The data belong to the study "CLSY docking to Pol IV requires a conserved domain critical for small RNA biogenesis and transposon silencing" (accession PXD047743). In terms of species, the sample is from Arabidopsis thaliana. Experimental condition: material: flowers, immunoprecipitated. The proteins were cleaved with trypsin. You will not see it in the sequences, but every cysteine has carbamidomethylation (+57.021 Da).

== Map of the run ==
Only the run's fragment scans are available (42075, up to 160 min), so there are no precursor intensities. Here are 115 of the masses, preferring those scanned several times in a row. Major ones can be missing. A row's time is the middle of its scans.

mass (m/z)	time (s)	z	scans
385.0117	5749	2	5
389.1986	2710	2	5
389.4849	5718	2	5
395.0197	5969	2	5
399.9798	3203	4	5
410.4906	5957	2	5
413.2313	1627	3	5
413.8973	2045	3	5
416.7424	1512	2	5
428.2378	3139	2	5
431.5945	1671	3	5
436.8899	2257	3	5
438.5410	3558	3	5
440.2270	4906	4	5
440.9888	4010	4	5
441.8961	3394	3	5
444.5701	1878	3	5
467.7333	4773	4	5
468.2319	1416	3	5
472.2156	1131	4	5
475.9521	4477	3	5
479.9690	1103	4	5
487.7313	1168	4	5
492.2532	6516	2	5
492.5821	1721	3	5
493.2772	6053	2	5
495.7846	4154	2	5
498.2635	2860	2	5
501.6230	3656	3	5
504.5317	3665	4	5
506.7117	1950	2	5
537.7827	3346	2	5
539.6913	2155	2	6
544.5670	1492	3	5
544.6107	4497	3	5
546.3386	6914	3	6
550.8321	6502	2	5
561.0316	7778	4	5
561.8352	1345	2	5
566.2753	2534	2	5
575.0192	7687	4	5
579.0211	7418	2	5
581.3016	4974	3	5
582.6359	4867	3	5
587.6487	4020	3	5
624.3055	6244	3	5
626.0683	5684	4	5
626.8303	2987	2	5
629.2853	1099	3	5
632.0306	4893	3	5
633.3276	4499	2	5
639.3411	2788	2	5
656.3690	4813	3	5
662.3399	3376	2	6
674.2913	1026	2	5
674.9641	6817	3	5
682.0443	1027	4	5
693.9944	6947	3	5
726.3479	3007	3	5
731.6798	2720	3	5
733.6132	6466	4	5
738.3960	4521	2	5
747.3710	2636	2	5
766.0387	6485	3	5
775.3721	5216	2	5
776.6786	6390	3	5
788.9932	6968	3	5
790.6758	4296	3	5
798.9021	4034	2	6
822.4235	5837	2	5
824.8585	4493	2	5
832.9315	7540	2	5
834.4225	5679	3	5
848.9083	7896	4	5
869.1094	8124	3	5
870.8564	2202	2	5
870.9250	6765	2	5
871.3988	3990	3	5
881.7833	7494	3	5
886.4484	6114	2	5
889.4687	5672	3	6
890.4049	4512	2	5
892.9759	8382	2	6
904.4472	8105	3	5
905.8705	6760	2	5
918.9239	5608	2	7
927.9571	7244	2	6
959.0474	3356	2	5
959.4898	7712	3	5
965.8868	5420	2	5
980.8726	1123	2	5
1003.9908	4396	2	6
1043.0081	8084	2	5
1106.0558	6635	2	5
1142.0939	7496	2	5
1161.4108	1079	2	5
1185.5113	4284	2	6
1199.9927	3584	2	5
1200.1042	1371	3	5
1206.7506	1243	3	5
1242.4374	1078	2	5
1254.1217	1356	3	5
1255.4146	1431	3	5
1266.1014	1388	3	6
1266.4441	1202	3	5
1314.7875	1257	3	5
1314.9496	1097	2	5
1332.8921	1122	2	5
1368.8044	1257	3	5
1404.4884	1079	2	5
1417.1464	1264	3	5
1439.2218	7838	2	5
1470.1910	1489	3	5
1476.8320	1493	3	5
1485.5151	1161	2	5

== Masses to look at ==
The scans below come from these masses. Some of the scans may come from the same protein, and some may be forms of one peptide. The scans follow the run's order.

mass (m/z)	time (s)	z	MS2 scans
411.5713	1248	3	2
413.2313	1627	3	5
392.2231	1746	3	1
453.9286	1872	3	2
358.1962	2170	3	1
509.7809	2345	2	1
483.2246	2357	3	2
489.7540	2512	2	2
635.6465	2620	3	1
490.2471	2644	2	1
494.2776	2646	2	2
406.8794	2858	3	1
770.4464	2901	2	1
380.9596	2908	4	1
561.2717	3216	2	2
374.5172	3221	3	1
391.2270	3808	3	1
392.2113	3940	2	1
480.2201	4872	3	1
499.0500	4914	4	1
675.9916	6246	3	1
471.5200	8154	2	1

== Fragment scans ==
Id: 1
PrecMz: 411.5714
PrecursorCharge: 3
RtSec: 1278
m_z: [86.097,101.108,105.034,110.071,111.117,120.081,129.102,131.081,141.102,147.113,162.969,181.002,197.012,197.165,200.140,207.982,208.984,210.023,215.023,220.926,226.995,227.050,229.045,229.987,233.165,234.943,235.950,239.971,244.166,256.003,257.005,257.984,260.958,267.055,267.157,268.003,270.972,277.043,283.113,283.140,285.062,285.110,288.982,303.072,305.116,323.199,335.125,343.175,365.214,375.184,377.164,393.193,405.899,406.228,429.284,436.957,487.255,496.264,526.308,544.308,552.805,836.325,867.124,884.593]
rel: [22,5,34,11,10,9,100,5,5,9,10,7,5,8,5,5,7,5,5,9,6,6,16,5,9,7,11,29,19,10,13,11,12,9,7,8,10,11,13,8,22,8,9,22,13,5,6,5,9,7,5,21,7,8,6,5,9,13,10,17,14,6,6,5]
Match: KIFDGKDGKPK (confidence 99%)
Protein: Very-long-chain enoyl-CoA reductase (ECR, Q9M2U2)
Annotation: 129.102 is y1-H2O, 86.097 is immonium L/I, 244.166 is y2, 544.308 is y5, 552.805 is y10²⁺, 496.264 is y9²⁺, 147.113 is y1, 120.081 is immonium F, 365.214 is y7²⁺, 487.255 is b4-NH3, 405.899 is precursor-NH3³⁺, 429.284 is y4, 101.108 is a1

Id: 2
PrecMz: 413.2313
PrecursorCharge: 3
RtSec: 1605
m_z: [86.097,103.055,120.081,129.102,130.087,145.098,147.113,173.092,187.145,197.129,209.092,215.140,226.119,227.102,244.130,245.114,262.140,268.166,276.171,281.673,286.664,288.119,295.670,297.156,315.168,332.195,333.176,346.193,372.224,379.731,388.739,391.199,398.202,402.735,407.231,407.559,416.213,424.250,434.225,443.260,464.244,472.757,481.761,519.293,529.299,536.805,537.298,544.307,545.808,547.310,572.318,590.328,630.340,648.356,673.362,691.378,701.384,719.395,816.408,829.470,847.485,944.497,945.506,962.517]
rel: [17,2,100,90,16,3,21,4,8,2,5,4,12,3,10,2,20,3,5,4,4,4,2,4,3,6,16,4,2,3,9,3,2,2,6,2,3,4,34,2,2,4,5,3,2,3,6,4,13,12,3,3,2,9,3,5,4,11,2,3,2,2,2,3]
Match: KSKEFALEASK (confidence 90%)
Protein: Uncharacterized protein T6L1.21 (T6L1.21, Q9CAA2)
Annotation: 120.081 is immonium F, 129.102 is y1-H2O, 434.225 is y4, 147.113 is y1, 86.097 is immonium L/I, 130.087 is y1-NH3, 547.310 is y5, 407.231 is precursor-H2O³⁺, 332.195 is int(FAL), 691.378 is b6, 288.119 is int(EAS), 346.193 is b6²⁺, 673.362 is b6-H2O, 416.213 is y4-H2O, 529.299 is y5-H2O, 407.559 is precursor-NH3³⁺, 402.735 is b7²⁺

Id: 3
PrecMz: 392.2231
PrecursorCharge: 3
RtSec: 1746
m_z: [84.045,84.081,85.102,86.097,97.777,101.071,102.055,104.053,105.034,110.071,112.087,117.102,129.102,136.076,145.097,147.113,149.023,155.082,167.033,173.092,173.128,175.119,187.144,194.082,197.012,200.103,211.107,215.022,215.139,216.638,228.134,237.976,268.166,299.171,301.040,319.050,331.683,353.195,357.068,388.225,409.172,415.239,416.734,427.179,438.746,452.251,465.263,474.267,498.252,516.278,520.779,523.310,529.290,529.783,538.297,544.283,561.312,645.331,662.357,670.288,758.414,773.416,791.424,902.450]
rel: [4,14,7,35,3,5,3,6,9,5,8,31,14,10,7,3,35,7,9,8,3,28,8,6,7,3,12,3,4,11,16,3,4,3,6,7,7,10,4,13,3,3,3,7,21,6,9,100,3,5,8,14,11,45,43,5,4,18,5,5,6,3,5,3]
Match: VQATLTETRR (confidence 99%)
Protein: ER membrane protein complex subunit 7 homolog (At4g32130, Q8VY97)
Annotation: 474.267 is y8²⁺, 529.783 is y9-NH3²⁺, 538.297 is y9²⁺, 86.097 is immonium L/I, 175.119 is y1, 438.746 is y7²⁺, 645.331 is y5-NH3, 228.134 is b2, 388.225 is y6²⁺, 211.107 is b2-NH3, 216.638 is y3²⁺, 529.290 is y9-H2O²⁺, 465.263 is y8-H2O²⁺, 112.087 is immonium R-NH3, 187.144 is int(TL-CO), 173.092 is int(AT), 145.097 is int(AT-CO), 331.683 is y5²⁺, 155.082 is int(AT-H2O), 758.414 is y6-NH3, 662.357 is y5, 101.071 is immonium Q, 544.283 is y4-NH3, 561.312 is y4, 84.045 is immonium E-H2O, 215.139 is int(TL), 102.055 is immonium E, 415.239 is y3-NH3, 200.103 is int(QA), 299.171 is b3

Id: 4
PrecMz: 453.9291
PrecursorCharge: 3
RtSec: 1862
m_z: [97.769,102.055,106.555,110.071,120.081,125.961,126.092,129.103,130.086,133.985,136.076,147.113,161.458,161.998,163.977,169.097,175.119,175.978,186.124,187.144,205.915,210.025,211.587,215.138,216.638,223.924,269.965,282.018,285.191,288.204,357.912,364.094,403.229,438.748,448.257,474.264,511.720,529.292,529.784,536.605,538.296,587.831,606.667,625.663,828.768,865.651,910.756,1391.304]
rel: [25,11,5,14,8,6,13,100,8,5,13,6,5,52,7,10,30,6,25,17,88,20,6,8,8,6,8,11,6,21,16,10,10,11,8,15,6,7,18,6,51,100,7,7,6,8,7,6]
Compared with scan 3, this peptide measures about 185.12 Da heavier. Shared peaks include scan 3's y1, y3²⁺, y7²⁺, y8²⁺ and y9²⁺.
Match: GKVQATLTETRR (confidence 99%)
Protein: ER membrane protein complex subunit 7 homolog (At4g32130, Q8VY97)
Annotation: 587.831 is y10²⁺, 538.296 is y9²⁺, 175.119 is y1, 186.124 is b2, 529.784 is y9-NH3²⁺, 474.264 is y8²⁺, 438.748 is y7²⁺, 102.055 is immonium E, 169.097 is b2-NH3, 216.638 is y3²⁺, 448.257 is precursor-NH3³⁺, 529.292 is y9-H2O²⁺, 285.191 is b3

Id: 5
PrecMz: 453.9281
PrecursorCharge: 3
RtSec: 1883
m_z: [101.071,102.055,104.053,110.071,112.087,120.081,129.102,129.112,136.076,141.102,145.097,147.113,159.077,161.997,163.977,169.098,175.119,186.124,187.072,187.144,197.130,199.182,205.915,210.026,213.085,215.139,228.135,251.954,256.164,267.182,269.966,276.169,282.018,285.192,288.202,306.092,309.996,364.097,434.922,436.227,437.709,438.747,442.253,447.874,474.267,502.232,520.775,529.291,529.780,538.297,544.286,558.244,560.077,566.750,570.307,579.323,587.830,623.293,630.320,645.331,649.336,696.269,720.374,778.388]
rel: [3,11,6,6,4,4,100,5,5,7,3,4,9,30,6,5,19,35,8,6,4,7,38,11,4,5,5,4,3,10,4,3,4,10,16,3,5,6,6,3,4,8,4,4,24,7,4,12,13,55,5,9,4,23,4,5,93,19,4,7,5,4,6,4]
Same precursor as scan 4 and at about the same time. The peaks in common include that scan's b2, b3, y1, y7²⁺, y8²⁺, y9²⁺ and y10²⁺.
Match: GKVQATLTETRR (confidence 90%)
Protein: ER membrane protein complex subunit 7 homolog (At4g32130, Q8VY97)
Annotation: 587.830 is y10²⁺, 538.297 is y9²⁺, 186.124 is b2, 474.267 is y8²⁺, 175.119 is y1, 529.780 is y9-NH3²⁺, 529.291 is y9-H2O²⁺, 102.055 is immonium E, 285.192 is b3, 267.182 is b3-H2O, 438.747 is y7²⁺, 645.331 is y5-NH3, 434.922 is y11³⁺, 129.112 is immonium R, 169.098 is b2-NH3, 544.286 is y4-NH3, 579.323 is y10-NH3²⁺, 112.087 is immonium R-NH3, 101.071 is immonium Q

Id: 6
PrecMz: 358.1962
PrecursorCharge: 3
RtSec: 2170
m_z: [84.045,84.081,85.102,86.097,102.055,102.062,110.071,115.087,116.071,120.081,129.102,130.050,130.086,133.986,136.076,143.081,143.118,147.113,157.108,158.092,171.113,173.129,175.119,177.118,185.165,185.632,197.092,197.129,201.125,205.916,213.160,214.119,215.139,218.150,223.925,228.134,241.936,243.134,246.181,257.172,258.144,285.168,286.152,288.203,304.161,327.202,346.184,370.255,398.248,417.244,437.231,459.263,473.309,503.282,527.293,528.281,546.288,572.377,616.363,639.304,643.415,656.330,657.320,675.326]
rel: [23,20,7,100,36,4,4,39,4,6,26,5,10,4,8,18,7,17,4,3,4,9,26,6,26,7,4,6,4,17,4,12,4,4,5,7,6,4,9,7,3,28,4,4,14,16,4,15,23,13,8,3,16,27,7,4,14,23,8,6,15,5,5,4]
Match: RQIEELER (confidence 99%)
Protein: V-type proton ATPase subunit C (VHA-C, Q9SDS7)
Annotation: 86.097 is immonium L/I, 102.055 is immonium E, 285.168 is b2, 175.119 is y1, 84.045 is immonium E-H2O, 398.248 is b3, 370.255 is a3, 546.288 is y4, 304.161 is y2, 417.244 is y3, 527.293 is b4, 257.172 is a2, 639.304 is b5-NH3, 656.330 is b5, 657.320 is y5-H2O, 675.326 is y5, 157.108 is y1-H2O, 286.152 is y2-H2O, 528.281 is y4-H2O, 158.092 is y1-NH3

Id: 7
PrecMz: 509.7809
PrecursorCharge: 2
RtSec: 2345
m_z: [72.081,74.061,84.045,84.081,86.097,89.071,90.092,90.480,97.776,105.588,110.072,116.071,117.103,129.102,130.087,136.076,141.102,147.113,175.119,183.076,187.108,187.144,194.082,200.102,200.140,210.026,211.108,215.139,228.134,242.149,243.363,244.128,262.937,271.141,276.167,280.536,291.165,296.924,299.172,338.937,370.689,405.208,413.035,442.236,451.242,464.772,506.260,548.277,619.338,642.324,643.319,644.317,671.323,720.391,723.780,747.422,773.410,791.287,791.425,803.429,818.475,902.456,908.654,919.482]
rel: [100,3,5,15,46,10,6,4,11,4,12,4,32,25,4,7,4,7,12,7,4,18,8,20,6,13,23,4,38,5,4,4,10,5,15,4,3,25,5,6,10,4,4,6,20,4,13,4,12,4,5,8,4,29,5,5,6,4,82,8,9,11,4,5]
Against scan 3, this peptide measures about 156.10 Da lighter. Recurring here: scan 3's b2, b3 and y1. Shifted by that mass: that scan's y4 to 405.208 (y3 here), y5 to 506.260 (y4 here).
Match: VQATLTETR (confidence 99%)
Protein: ER membrane protein complex subunit 7 homolog (At4g32130, Q8VY97)
Annotation: 72.081 is immonium V, 791.425 is y7, 86.097 is immonium L/I, 228.134 is b2, 720.391 is y6, 211.108 is b2-NH3, 451.242 is y8-H2O²⁺, 200.102 is int(QA), 187.144 is int(TL-CO), 276.167 is y2, 506.260 is y4, 619.338 is y5, 175.119 is y1, 902.456 is y8-NH3, 200.140 is a2, 773.410 is y7-H2O, 84.045 is immonium E-H2O, 299.172 is b3, 919.482 is y8, 405.208 is y3, 215.139 is int(TL), 74.061 is immonium T

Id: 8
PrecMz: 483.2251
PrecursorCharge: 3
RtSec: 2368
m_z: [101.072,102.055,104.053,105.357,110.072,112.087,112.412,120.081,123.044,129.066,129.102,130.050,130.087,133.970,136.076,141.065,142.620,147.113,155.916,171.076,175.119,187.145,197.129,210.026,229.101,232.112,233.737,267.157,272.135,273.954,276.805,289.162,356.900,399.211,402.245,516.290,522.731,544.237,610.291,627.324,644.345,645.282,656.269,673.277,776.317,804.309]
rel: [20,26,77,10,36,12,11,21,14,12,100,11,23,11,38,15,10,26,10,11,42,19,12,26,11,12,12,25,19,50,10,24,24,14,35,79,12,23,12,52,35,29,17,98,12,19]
Match: EREEEMQNLNR (confidence 99%)
Protein: Transmembrane emp24 domain-containing protein p24delta9 (At1g26690, Q9LQY3)
Annotation: 673.277 is b5, 516.290 is y4, 104.053 is immonium M, 627.324 is y5-NH3, 175.119 is y1, 402.245 is y3, 644.345 is y5, 645.282 is a5, 102.055 is a1, 289.162 is y2, 544.237 is b4, 101.072 is immonium Q, 804.309 is b6, 272.135 is y2-NH3, 112.087 is immonium R-NH3

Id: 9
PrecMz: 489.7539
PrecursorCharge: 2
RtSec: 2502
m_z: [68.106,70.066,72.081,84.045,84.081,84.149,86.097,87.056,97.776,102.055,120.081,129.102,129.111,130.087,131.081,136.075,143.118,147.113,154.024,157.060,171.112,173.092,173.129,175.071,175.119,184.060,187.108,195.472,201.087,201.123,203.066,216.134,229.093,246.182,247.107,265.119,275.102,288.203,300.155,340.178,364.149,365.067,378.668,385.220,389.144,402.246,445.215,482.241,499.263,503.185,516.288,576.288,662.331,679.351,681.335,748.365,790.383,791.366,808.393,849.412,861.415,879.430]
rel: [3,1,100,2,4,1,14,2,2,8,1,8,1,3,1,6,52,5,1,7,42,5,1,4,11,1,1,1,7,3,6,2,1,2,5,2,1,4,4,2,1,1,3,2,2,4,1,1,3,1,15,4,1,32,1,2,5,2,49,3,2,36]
Match: VAEYNNIR (confidence 99%)
Protein: V-type proton ATPase subunit C (VHA-C, Q9SDS7)
Annotation: 72.081 is immonium V, 143.118 is a2, 808.393 is y6, 171.112 is b2, 879.430 is y7, 679.351 is y5, 516.288 is y4, 86.097 is immonium L/I, 175.119 is y1, 102.055 is immonium E, 201.087 is int(AE), 136.075 is immonium Y, 173.092 is int(AE-CO), 790.383 is y6-H2O, 288.203 is y2, 300.155 is b3, 402.246 is y3, 499.263 is y4-NH3, 791.366 is y6-NH3, 340.178 is y5²⁺, 84.045 is immonium E-H2O, 87.056 is immonium N, 385.220 is y3-NH3, 861.415 is y7-H2O, 229.093 is int(NN), 662.331 is y5-NH3, 364.149 is int(AEY)

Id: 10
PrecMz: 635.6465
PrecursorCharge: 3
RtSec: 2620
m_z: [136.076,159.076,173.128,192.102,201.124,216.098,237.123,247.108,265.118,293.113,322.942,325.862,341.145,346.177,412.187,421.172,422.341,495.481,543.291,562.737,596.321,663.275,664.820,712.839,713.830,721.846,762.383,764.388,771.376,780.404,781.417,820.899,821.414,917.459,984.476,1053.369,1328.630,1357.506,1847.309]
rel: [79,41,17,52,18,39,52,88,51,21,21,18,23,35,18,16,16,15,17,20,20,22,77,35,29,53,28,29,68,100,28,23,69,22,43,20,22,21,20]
Match: YTVVNPNEAHPSPQSHK (confidence 90%)
Protein: Transmembrane emp24 domain-containing protein p24delta9 (At1g26690, Q9LQY3)
Annotation: 780.404 is y7, 247.108 is b2-H2O, 136.076 is immonium Y, 664.820 is y12²⁺, 771.376 is y14²⁺, 721.846 is y13²⁺, 237.123 is a2, 265.118 is b2, 216.098 is int(QS), 346.177 is b3-H2O, 712.839 is y13-H2O²⁺, 762.383 is y7-H2O, 341.145 is int(PNE), 820.899 is y15²⁺, 1328.630 is y12, 917.459 is y8, 596.321 is y5, 201.124 is int(TV), 173.128 is int(TV-CO)

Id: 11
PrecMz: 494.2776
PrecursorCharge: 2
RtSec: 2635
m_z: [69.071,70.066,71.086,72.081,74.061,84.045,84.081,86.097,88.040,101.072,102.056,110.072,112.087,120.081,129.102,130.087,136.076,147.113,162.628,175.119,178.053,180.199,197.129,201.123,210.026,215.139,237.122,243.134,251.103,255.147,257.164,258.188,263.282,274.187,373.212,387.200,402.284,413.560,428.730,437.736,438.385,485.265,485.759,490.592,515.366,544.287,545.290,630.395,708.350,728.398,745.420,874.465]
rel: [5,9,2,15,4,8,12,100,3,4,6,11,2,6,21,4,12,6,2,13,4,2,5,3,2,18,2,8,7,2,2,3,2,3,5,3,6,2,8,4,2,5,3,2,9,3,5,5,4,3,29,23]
Match: IEDDLKVR (confidence 99%)
Protein: V-type proton ATPase subunit C (VHA-C, Q9SDS7)
Annotation: 86.097 is immonium L/I, 745.420 is y6, 874.465 is y7, 215.139 is a2, 72.081 is immonium V, 175.119 is y1, 84.081 is immonium K-NH3, 515.366 is y4, 428.730 is y7-H2O²⁺, 84.045 is immonium E-H2O, 243.134 is b2, 402.284 is y3, 102.056 is immonium E, 373.212 is y6²⁺, 630.395 is y5, 437.736 is y7²⁺, 274.187 is y2, 728.398 is y6-NH3, 485.759 is precursor-NH3²⁺, 88.040 is immonium D, 258.188 is y4²⁺, 112.087 is immonium R-NH3, 257.164 is y2-NH3

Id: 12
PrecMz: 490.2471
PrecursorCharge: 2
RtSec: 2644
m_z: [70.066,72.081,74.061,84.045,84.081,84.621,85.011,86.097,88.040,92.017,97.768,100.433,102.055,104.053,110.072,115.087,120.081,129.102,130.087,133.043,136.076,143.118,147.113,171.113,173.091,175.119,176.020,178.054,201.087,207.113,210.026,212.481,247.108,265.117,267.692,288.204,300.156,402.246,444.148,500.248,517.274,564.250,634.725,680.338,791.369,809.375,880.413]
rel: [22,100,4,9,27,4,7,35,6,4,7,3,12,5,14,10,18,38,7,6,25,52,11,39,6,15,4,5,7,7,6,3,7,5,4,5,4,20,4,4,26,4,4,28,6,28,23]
Against scan 9, the neutral mass is about 0.99 Da heavier. The peaks in common include that scan's b2, b3, y1, y2 and y3. Moved by the same mass: that scan's y4 to 517.274, y5 to 680.338, y6 to 809.375, y7 to 880.413.
Match: VAEYN[+0.9840]NIR (confidence 98%)
Protein: V-type proton ATPase subunit C (VHA-C, Q9SDS7)
Annotation: 72.081 is immonium V, 143.118 is a2, 171.113 is b2, 86.097 is immonium L/I, 809.375 is y6, 680.338 is y5, 517.274 is y4, 136.076 is immonium Y, 880.413 is y7, 402.246 is y3, 175.119 is y1, 102.055 is immonium E, 84.045 is immonium E-H2O, 201.087 is int(AE), 791.369 is y6-H2O, 173.091 is int(AE-CO), 288.204 is y2, 500.248 is y4-NH3, 300.156 is b3

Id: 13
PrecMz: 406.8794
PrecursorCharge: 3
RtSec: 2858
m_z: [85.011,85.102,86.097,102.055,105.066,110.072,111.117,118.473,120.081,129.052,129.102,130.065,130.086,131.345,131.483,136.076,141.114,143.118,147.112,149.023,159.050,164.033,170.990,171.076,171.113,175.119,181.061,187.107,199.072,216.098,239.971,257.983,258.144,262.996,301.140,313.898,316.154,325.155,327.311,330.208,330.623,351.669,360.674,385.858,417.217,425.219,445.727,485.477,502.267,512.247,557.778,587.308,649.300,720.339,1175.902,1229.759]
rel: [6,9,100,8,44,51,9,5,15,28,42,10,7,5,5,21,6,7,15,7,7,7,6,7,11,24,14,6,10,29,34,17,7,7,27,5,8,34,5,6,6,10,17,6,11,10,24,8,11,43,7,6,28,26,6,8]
Match: SQLGLAHSYSR (confidence 99%)
Protein: Nucleolar protein 56 (AT9943_LOCUS4049, A0A7G2E185)
Annotation: 86.097 is immonium L/I, 110.072 is immonium H, 512.247 is y4, 325.155 is y5²⁺, 216.098 is b2, 649.300 is y5, 720.339 is y6, 175.119 is y1, 445.727 is y8²⁺, 136.076 is immonium Y, 360.674 is y6²⁺, 502.267 is y9²⁺, 417.217 is y7²⁺, 171.113 is int(LG), 351.669 is y6-H2O²⁺, 199.072 is b2-NH3, 425.219 is y3, 316.154 is y5-H2O²⁺, 557.778 is y10-NH3²⁺, 143.118 is int(LG-CO)

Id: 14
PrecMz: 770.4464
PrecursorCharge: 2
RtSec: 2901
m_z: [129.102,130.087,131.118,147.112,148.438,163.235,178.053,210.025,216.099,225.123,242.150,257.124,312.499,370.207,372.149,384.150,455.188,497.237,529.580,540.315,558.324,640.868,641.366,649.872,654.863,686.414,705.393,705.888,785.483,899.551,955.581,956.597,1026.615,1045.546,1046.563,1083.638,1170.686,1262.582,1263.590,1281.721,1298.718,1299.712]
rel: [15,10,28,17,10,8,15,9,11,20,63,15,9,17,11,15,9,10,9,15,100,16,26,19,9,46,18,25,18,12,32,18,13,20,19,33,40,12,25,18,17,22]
Match: unassigned

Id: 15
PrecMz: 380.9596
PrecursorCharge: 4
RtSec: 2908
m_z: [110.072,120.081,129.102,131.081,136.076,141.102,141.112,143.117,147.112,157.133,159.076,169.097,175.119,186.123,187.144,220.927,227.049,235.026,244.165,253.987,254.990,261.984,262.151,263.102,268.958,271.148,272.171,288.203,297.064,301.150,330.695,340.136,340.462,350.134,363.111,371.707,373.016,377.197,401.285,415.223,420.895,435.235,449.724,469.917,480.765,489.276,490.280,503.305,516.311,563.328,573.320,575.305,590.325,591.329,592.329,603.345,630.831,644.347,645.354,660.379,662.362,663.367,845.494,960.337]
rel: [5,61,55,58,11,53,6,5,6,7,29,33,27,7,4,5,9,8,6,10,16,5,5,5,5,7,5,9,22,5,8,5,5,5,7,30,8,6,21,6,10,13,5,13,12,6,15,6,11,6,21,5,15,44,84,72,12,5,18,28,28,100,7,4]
Match: IFDGKDGKPKYPR (confidence 99%)
Protein: Very-long-chain enoyl-CoA reductase (ECR, Q9M2U2)
Annotation: 120.081 is immonium F, 660.379 is y5, 175.119 is y1, 573.320 is y10²⁺, 469.917 is y12³⁺, 435.235 is y3, 480.765 is y8²⁺, 630.831 is y11²⁺, 136.076 is immonium Y, 420.895 is y11³⁺, 330.695 is y5²⁺, 845.494 is y7, 563.328 is y4, 301.150 is int(DGK), 272.171 is y2

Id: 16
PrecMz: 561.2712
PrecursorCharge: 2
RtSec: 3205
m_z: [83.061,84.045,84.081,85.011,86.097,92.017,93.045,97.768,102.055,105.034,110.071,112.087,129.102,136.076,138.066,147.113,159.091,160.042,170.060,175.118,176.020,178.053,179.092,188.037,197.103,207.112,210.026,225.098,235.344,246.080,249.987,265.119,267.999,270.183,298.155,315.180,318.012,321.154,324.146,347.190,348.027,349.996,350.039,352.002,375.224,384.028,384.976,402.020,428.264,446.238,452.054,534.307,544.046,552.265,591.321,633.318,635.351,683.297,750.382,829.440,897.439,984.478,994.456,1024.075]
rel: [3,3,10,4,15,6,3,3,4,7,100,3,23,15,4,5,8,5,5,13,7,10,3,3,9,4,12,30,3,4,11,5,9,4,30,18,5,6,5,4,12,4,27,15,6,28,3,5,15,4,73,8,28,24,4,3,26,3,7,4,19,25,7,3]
Match: HSFDTPVYR (confidence 99%)
Protein: V-type proton ATPase subunit C (VHA-C, Q9SDS7)
Annotation: 110.071 is immonium H, 225.098 is b2, 635.351 is y5, 984.478 is y8, 552.265 is precursor-H2O²⁺, 897.439 is y7, 136.076 is immonium Y, 175.118 is y1, 197.103 is a2, 534.307 is y4, 750.382 is y6, 321.154 is y2-NH3, 112.087 is immonium R-NH3

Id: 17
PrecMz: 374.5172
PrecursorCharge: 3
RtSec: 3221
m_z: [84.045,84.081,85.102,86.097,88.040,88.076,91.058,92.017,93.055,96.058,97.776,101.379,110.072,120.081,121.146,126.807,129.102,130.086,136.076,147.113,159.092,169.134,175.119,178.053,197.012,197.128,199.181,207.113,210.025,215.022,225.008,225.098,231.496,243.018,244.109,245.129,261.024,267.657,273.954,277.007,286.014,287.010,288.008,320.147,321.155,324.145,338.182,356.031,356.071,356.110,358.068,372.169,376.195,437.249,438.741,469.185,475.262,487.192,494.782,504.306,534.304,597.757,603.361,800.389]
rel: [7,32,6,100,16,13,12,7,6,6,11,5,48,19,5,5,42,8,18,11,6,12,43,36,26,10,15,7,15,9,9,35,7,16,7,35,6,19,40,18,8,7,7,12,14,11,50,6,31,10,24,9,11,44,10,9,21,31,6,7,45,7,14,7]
The same neutral mass as scan 16, in a different charge state and at about the same time. Shared peaks include that scan's b2, y1 and y4.
Match: HSFDTPVYR (confidence 99%)
Protein: V-type proton ATPase subunit C (VHA-C, Q9SDS7)
Annotation: 338.182 is y2, 110.072 is immonium H, 534.304 is y4, 437.249 is y3, 175.119 is y1, 225.098 is b2, 487.192 is b4, 267.657 is y4²⁺, 120.081 is immonium F, 136.076 is immonium Y, 88.040 is immonium D, 321.155 is y2-NH3, 372.169 is b3, 469.185 is b4-H2O

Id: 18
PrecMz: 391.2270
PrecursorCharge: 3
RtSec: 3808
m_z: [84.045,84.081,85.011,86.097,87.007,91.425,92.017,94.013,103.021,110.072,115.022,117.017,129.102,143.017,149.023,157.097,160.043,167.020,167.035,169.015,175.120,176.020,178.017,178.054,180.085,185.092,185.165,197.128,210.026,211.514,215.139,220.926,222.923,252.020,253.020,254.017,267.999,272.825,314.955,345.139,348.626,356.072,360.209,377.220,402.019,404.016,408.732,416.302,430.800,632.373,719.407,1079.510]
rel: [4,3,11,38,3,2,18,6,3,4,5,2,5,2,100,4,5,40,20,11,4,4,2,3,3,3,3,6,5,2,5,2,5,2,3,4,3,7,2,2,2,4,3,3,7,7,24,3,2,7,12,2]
Match: ELLPSTDKIR (confidence 98%)
Protein: RAN GTPase-activating protein 1 (RANGAP1, Q9LE82)
Annotation: 86.097 is immonium L/I, 408.732 is y7²⁺, 719.407 is y6, 632.373 is y5, 272.825 is y7³⁺, 215.139 is a2, 84.045 is immonium E-H2O, 175.120 is y1, 360.209 is y6²⁺, 84.081 is immonium K-NH3, 416.302 is y3

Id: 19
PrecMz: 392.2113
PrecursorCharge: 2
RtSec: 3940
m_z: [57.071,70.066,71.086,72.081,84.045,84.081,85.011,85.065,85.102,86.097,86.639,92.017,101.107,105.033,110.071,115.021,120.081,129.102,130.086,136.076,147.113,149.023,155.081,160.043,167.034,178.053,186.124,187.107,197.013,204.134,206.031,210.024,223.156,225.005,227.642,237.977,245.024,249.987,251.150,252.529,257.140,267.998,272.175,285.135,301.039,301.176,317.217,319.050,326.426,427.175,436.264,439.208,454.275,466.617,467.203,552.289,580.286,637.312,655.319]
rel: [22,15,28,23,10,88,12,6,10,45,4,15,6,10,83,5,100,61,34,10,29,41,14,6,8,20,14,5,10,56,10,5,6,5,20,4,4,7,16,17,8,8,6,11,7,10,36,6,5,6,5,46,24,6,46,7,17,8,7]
Match: unassigned

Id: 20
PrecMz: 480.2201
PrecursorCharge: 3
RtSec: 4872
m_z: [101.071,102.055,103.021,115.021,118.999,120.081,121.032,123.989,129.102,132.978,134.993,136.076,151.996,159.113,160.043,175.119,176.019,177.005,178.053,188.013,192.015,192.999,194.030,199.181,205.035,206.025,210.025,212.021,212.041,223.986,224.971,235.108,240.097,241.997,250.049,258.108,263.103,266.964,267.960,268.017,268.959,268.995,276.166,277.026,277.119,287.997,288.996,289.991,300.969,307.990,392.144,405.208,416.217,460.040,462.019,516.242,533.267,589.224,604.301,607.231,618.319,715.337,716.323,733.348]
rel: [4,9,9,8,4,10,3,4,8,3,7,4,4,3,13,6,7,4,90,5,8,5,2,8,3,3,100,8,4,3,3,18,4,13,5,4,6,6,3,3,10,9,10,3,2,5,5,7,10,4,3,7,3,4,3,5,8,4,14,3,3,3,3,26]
Match: DFEQSVEAQETR (confidence 99%)
Protein: V-type proton ATPase subunit C (VHA-C, Q9SDS7)
Annotation: 733.348 is y6, 235.108 is a2, 604.301 is y5, 276.166 is y2, 120.081 is immonium F, 102.055 is immonium E, 533.267 is y4, 405.208 is y3, 263.103 is b2, 175.119 is y1, 516.242 is y4-NH3, 589.224 is b5-H2O, 101.071 is immonium Q, 607.231 is b5, 392.144 is b3, 716.323 is y6-NH3, 715.337 is y6-H2O

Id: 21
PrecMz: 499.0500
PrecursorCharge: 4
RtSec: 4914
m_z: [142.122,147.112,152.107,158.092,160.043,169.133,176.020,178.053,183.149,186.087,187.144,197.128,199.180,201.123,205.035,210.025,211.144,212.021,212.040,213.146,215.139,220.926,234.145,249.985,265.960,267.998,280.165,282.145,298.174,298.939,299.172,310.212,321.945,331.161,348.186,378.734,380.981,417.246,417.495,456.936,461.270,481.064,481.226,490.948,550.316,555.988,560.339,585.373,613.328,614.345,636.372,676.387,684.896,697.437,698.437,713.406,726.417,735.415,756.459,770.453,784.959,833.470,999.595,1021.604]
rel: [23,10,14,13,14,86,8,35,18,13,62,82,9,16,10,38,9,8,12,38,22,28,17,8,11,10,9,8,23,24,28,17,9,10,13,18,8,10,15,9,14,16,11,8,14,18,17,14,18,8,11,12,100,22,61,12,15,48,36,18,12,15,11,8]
Match: LTLPVTPGSKDKPVVLNSK (confidence 99%)
Protein: Very-long-chain enoyl-CoA reductase (ECR, Q9M2U2)
Annotation: 684.896 is y13²⁺, 197.128 is b2-H2O, 187.144 is a2, 735.415 is y14²⁺, 756.459 is y7, 298.174 is int(PVT), 215.139 is b2, 183.149 is int(LP-CO), 378.734 is y7²⁺, 613.328 is int(PGSKDK), 555.988 is y16³⁺, 234.145 is y2, 560.339 is y5, 310.212 is b3-H2O, 201.123 is int(VT), 417.495 is y16⁴⁺ isotope, 833.470 is y16²⁺, 726.417 is y14-H2O²⁺, 461.270 is y4, 348.186 is y3, 784.959 is y15²⁺, 676.387 is y13-NH3²⁺, 999.595 is y9, 636.372 is y12²⁺, 417.246 is y16⁴⁺, 147.112 is y1, 331.161 is y3-NH3, 456.936 is y13³⁺, 211.144 is int(LP), 280.165 is int(PVT-H2O)

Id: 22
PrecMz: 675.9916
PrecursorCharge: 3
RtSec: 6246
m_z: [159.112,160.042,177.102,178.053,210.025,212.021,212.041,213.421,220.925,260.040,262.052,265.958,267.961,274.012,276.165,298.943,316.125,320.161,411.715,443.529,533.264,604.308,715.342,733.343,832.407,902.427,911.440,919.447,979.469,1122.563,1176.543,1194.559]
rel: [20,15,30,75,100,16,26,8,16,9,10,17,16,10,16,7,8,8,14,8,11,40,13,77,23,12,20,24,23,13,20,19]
Against scan 20, this peptide measures about 587.31 Da heavier. The peaks in common include that scan's y2, y4, y5 and y6. Shifted by that mass: that scan's b3 to 979.469 (b8 here), b5 to 1194.559 (b10 here).
Match: GFQVRDFEQSVEAQETR (confidence 99%)
Protein: V-type proton ATPase subunit C (VHA-C, Q9SDS7)
Annotation: 733.343 is y6, 604.308 is y5, 177.102 is a2, 919.447 is y8, 979.469 is b8, 832.407 is y7, 1176.543 is y10, 911.440 is y15²⁺, 1194.559 is b10, 276.165 is y2, 715.342 is y6-H2O, 902.427 is y8-NH3, 533.264 is y4, 316.125 is b3-NH3

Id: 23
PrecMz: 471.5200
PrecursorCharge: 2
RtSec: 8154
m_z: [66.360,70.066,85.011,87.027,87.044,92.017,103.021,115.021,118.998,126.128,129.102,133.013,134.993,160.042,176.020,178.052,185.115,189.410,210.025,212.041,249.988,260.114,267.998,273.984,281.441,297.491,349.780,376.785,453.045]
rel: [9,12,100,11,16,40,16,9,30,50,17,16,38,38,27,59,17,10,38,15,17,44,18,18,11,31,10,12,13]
Match: not identified

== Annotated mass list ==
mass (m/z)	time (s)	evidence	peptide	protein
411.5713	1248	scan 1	KIFDGKDGKPK	ECR
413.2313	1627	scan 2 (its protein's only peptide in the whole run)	KSKEFALEASK	T6L1.21 (rests on one peptide)
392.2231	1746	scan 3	VQATLTETRR	At4g32130
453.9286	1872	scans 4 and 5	GKVQATLTETRR	At4g32130
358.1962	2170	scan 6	RQIEELER	VHA-C
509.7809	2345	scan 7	VQATLTETR	At4g32130
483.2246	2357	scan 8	EREEEMQNLNR	At1g26690
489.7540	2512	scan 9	VAEYNNIR	VHA-C
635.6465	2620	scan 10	YTVVNPNEAHPSPQSHK	At1g26690
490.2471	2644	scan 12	VAEYN[+0.9840]NIR	VHA-C
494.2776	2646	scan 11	IEDDLKVR	VHA-C
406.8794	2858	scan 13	SQLGLAHSYSR	Nucleolar protein 56 (A0A7G2E185)
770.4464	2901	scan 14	unlabelled	-
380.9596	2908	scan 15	IFDGKDGKPKYPR	ECR
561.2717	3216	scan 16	HSFDTPVYR	VHA-C
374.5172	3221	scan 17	HSFDTPVYR	VHA-C
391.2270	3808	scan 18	ELLPSTDKIR	RANGAP1
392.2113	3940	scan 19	unlabelled	-
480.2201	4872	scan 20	DFEQSVEAQETR	VHA-C
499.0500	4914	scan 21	LTLPVTPGSKDKPVVLNSK	ECR
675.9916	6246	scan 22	GFQVRDFEQSVEAQETR	VHA-C
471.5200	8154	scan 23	unlabelled	-

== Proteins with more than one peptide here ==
- Scans 1, 15 and 21: 3 peptides of Very-long-chain enoyl-CoA reductase (ECR, Q9M2U2). These scans cover residues 47-65 and 288-301 of its 310 residues.
- Scans 3, 4, 5 and 7: 3 peptides of ER membrane protein complex subunit 7 homolog (At4g32130, Q8VY97). These scans cover residues 110-121 of its 202 residues.
- Scans 6, 9, 11, 12, 16, 17, 20 and 22: 6 peptides of V-type proton ATPase subunit C (VHA-C, Q9SDS7). These scans cover residues 30-38, 75-82, 132-147 and 244-260 of its 375 residues.
- Scans 8 and 10: 2 peptides of Transmembrane emp24 domain-containing protein p24delta9 (At1g26690, Q9LQY3). These scans cover residues 51-67 and 166-176 of its 214 residues.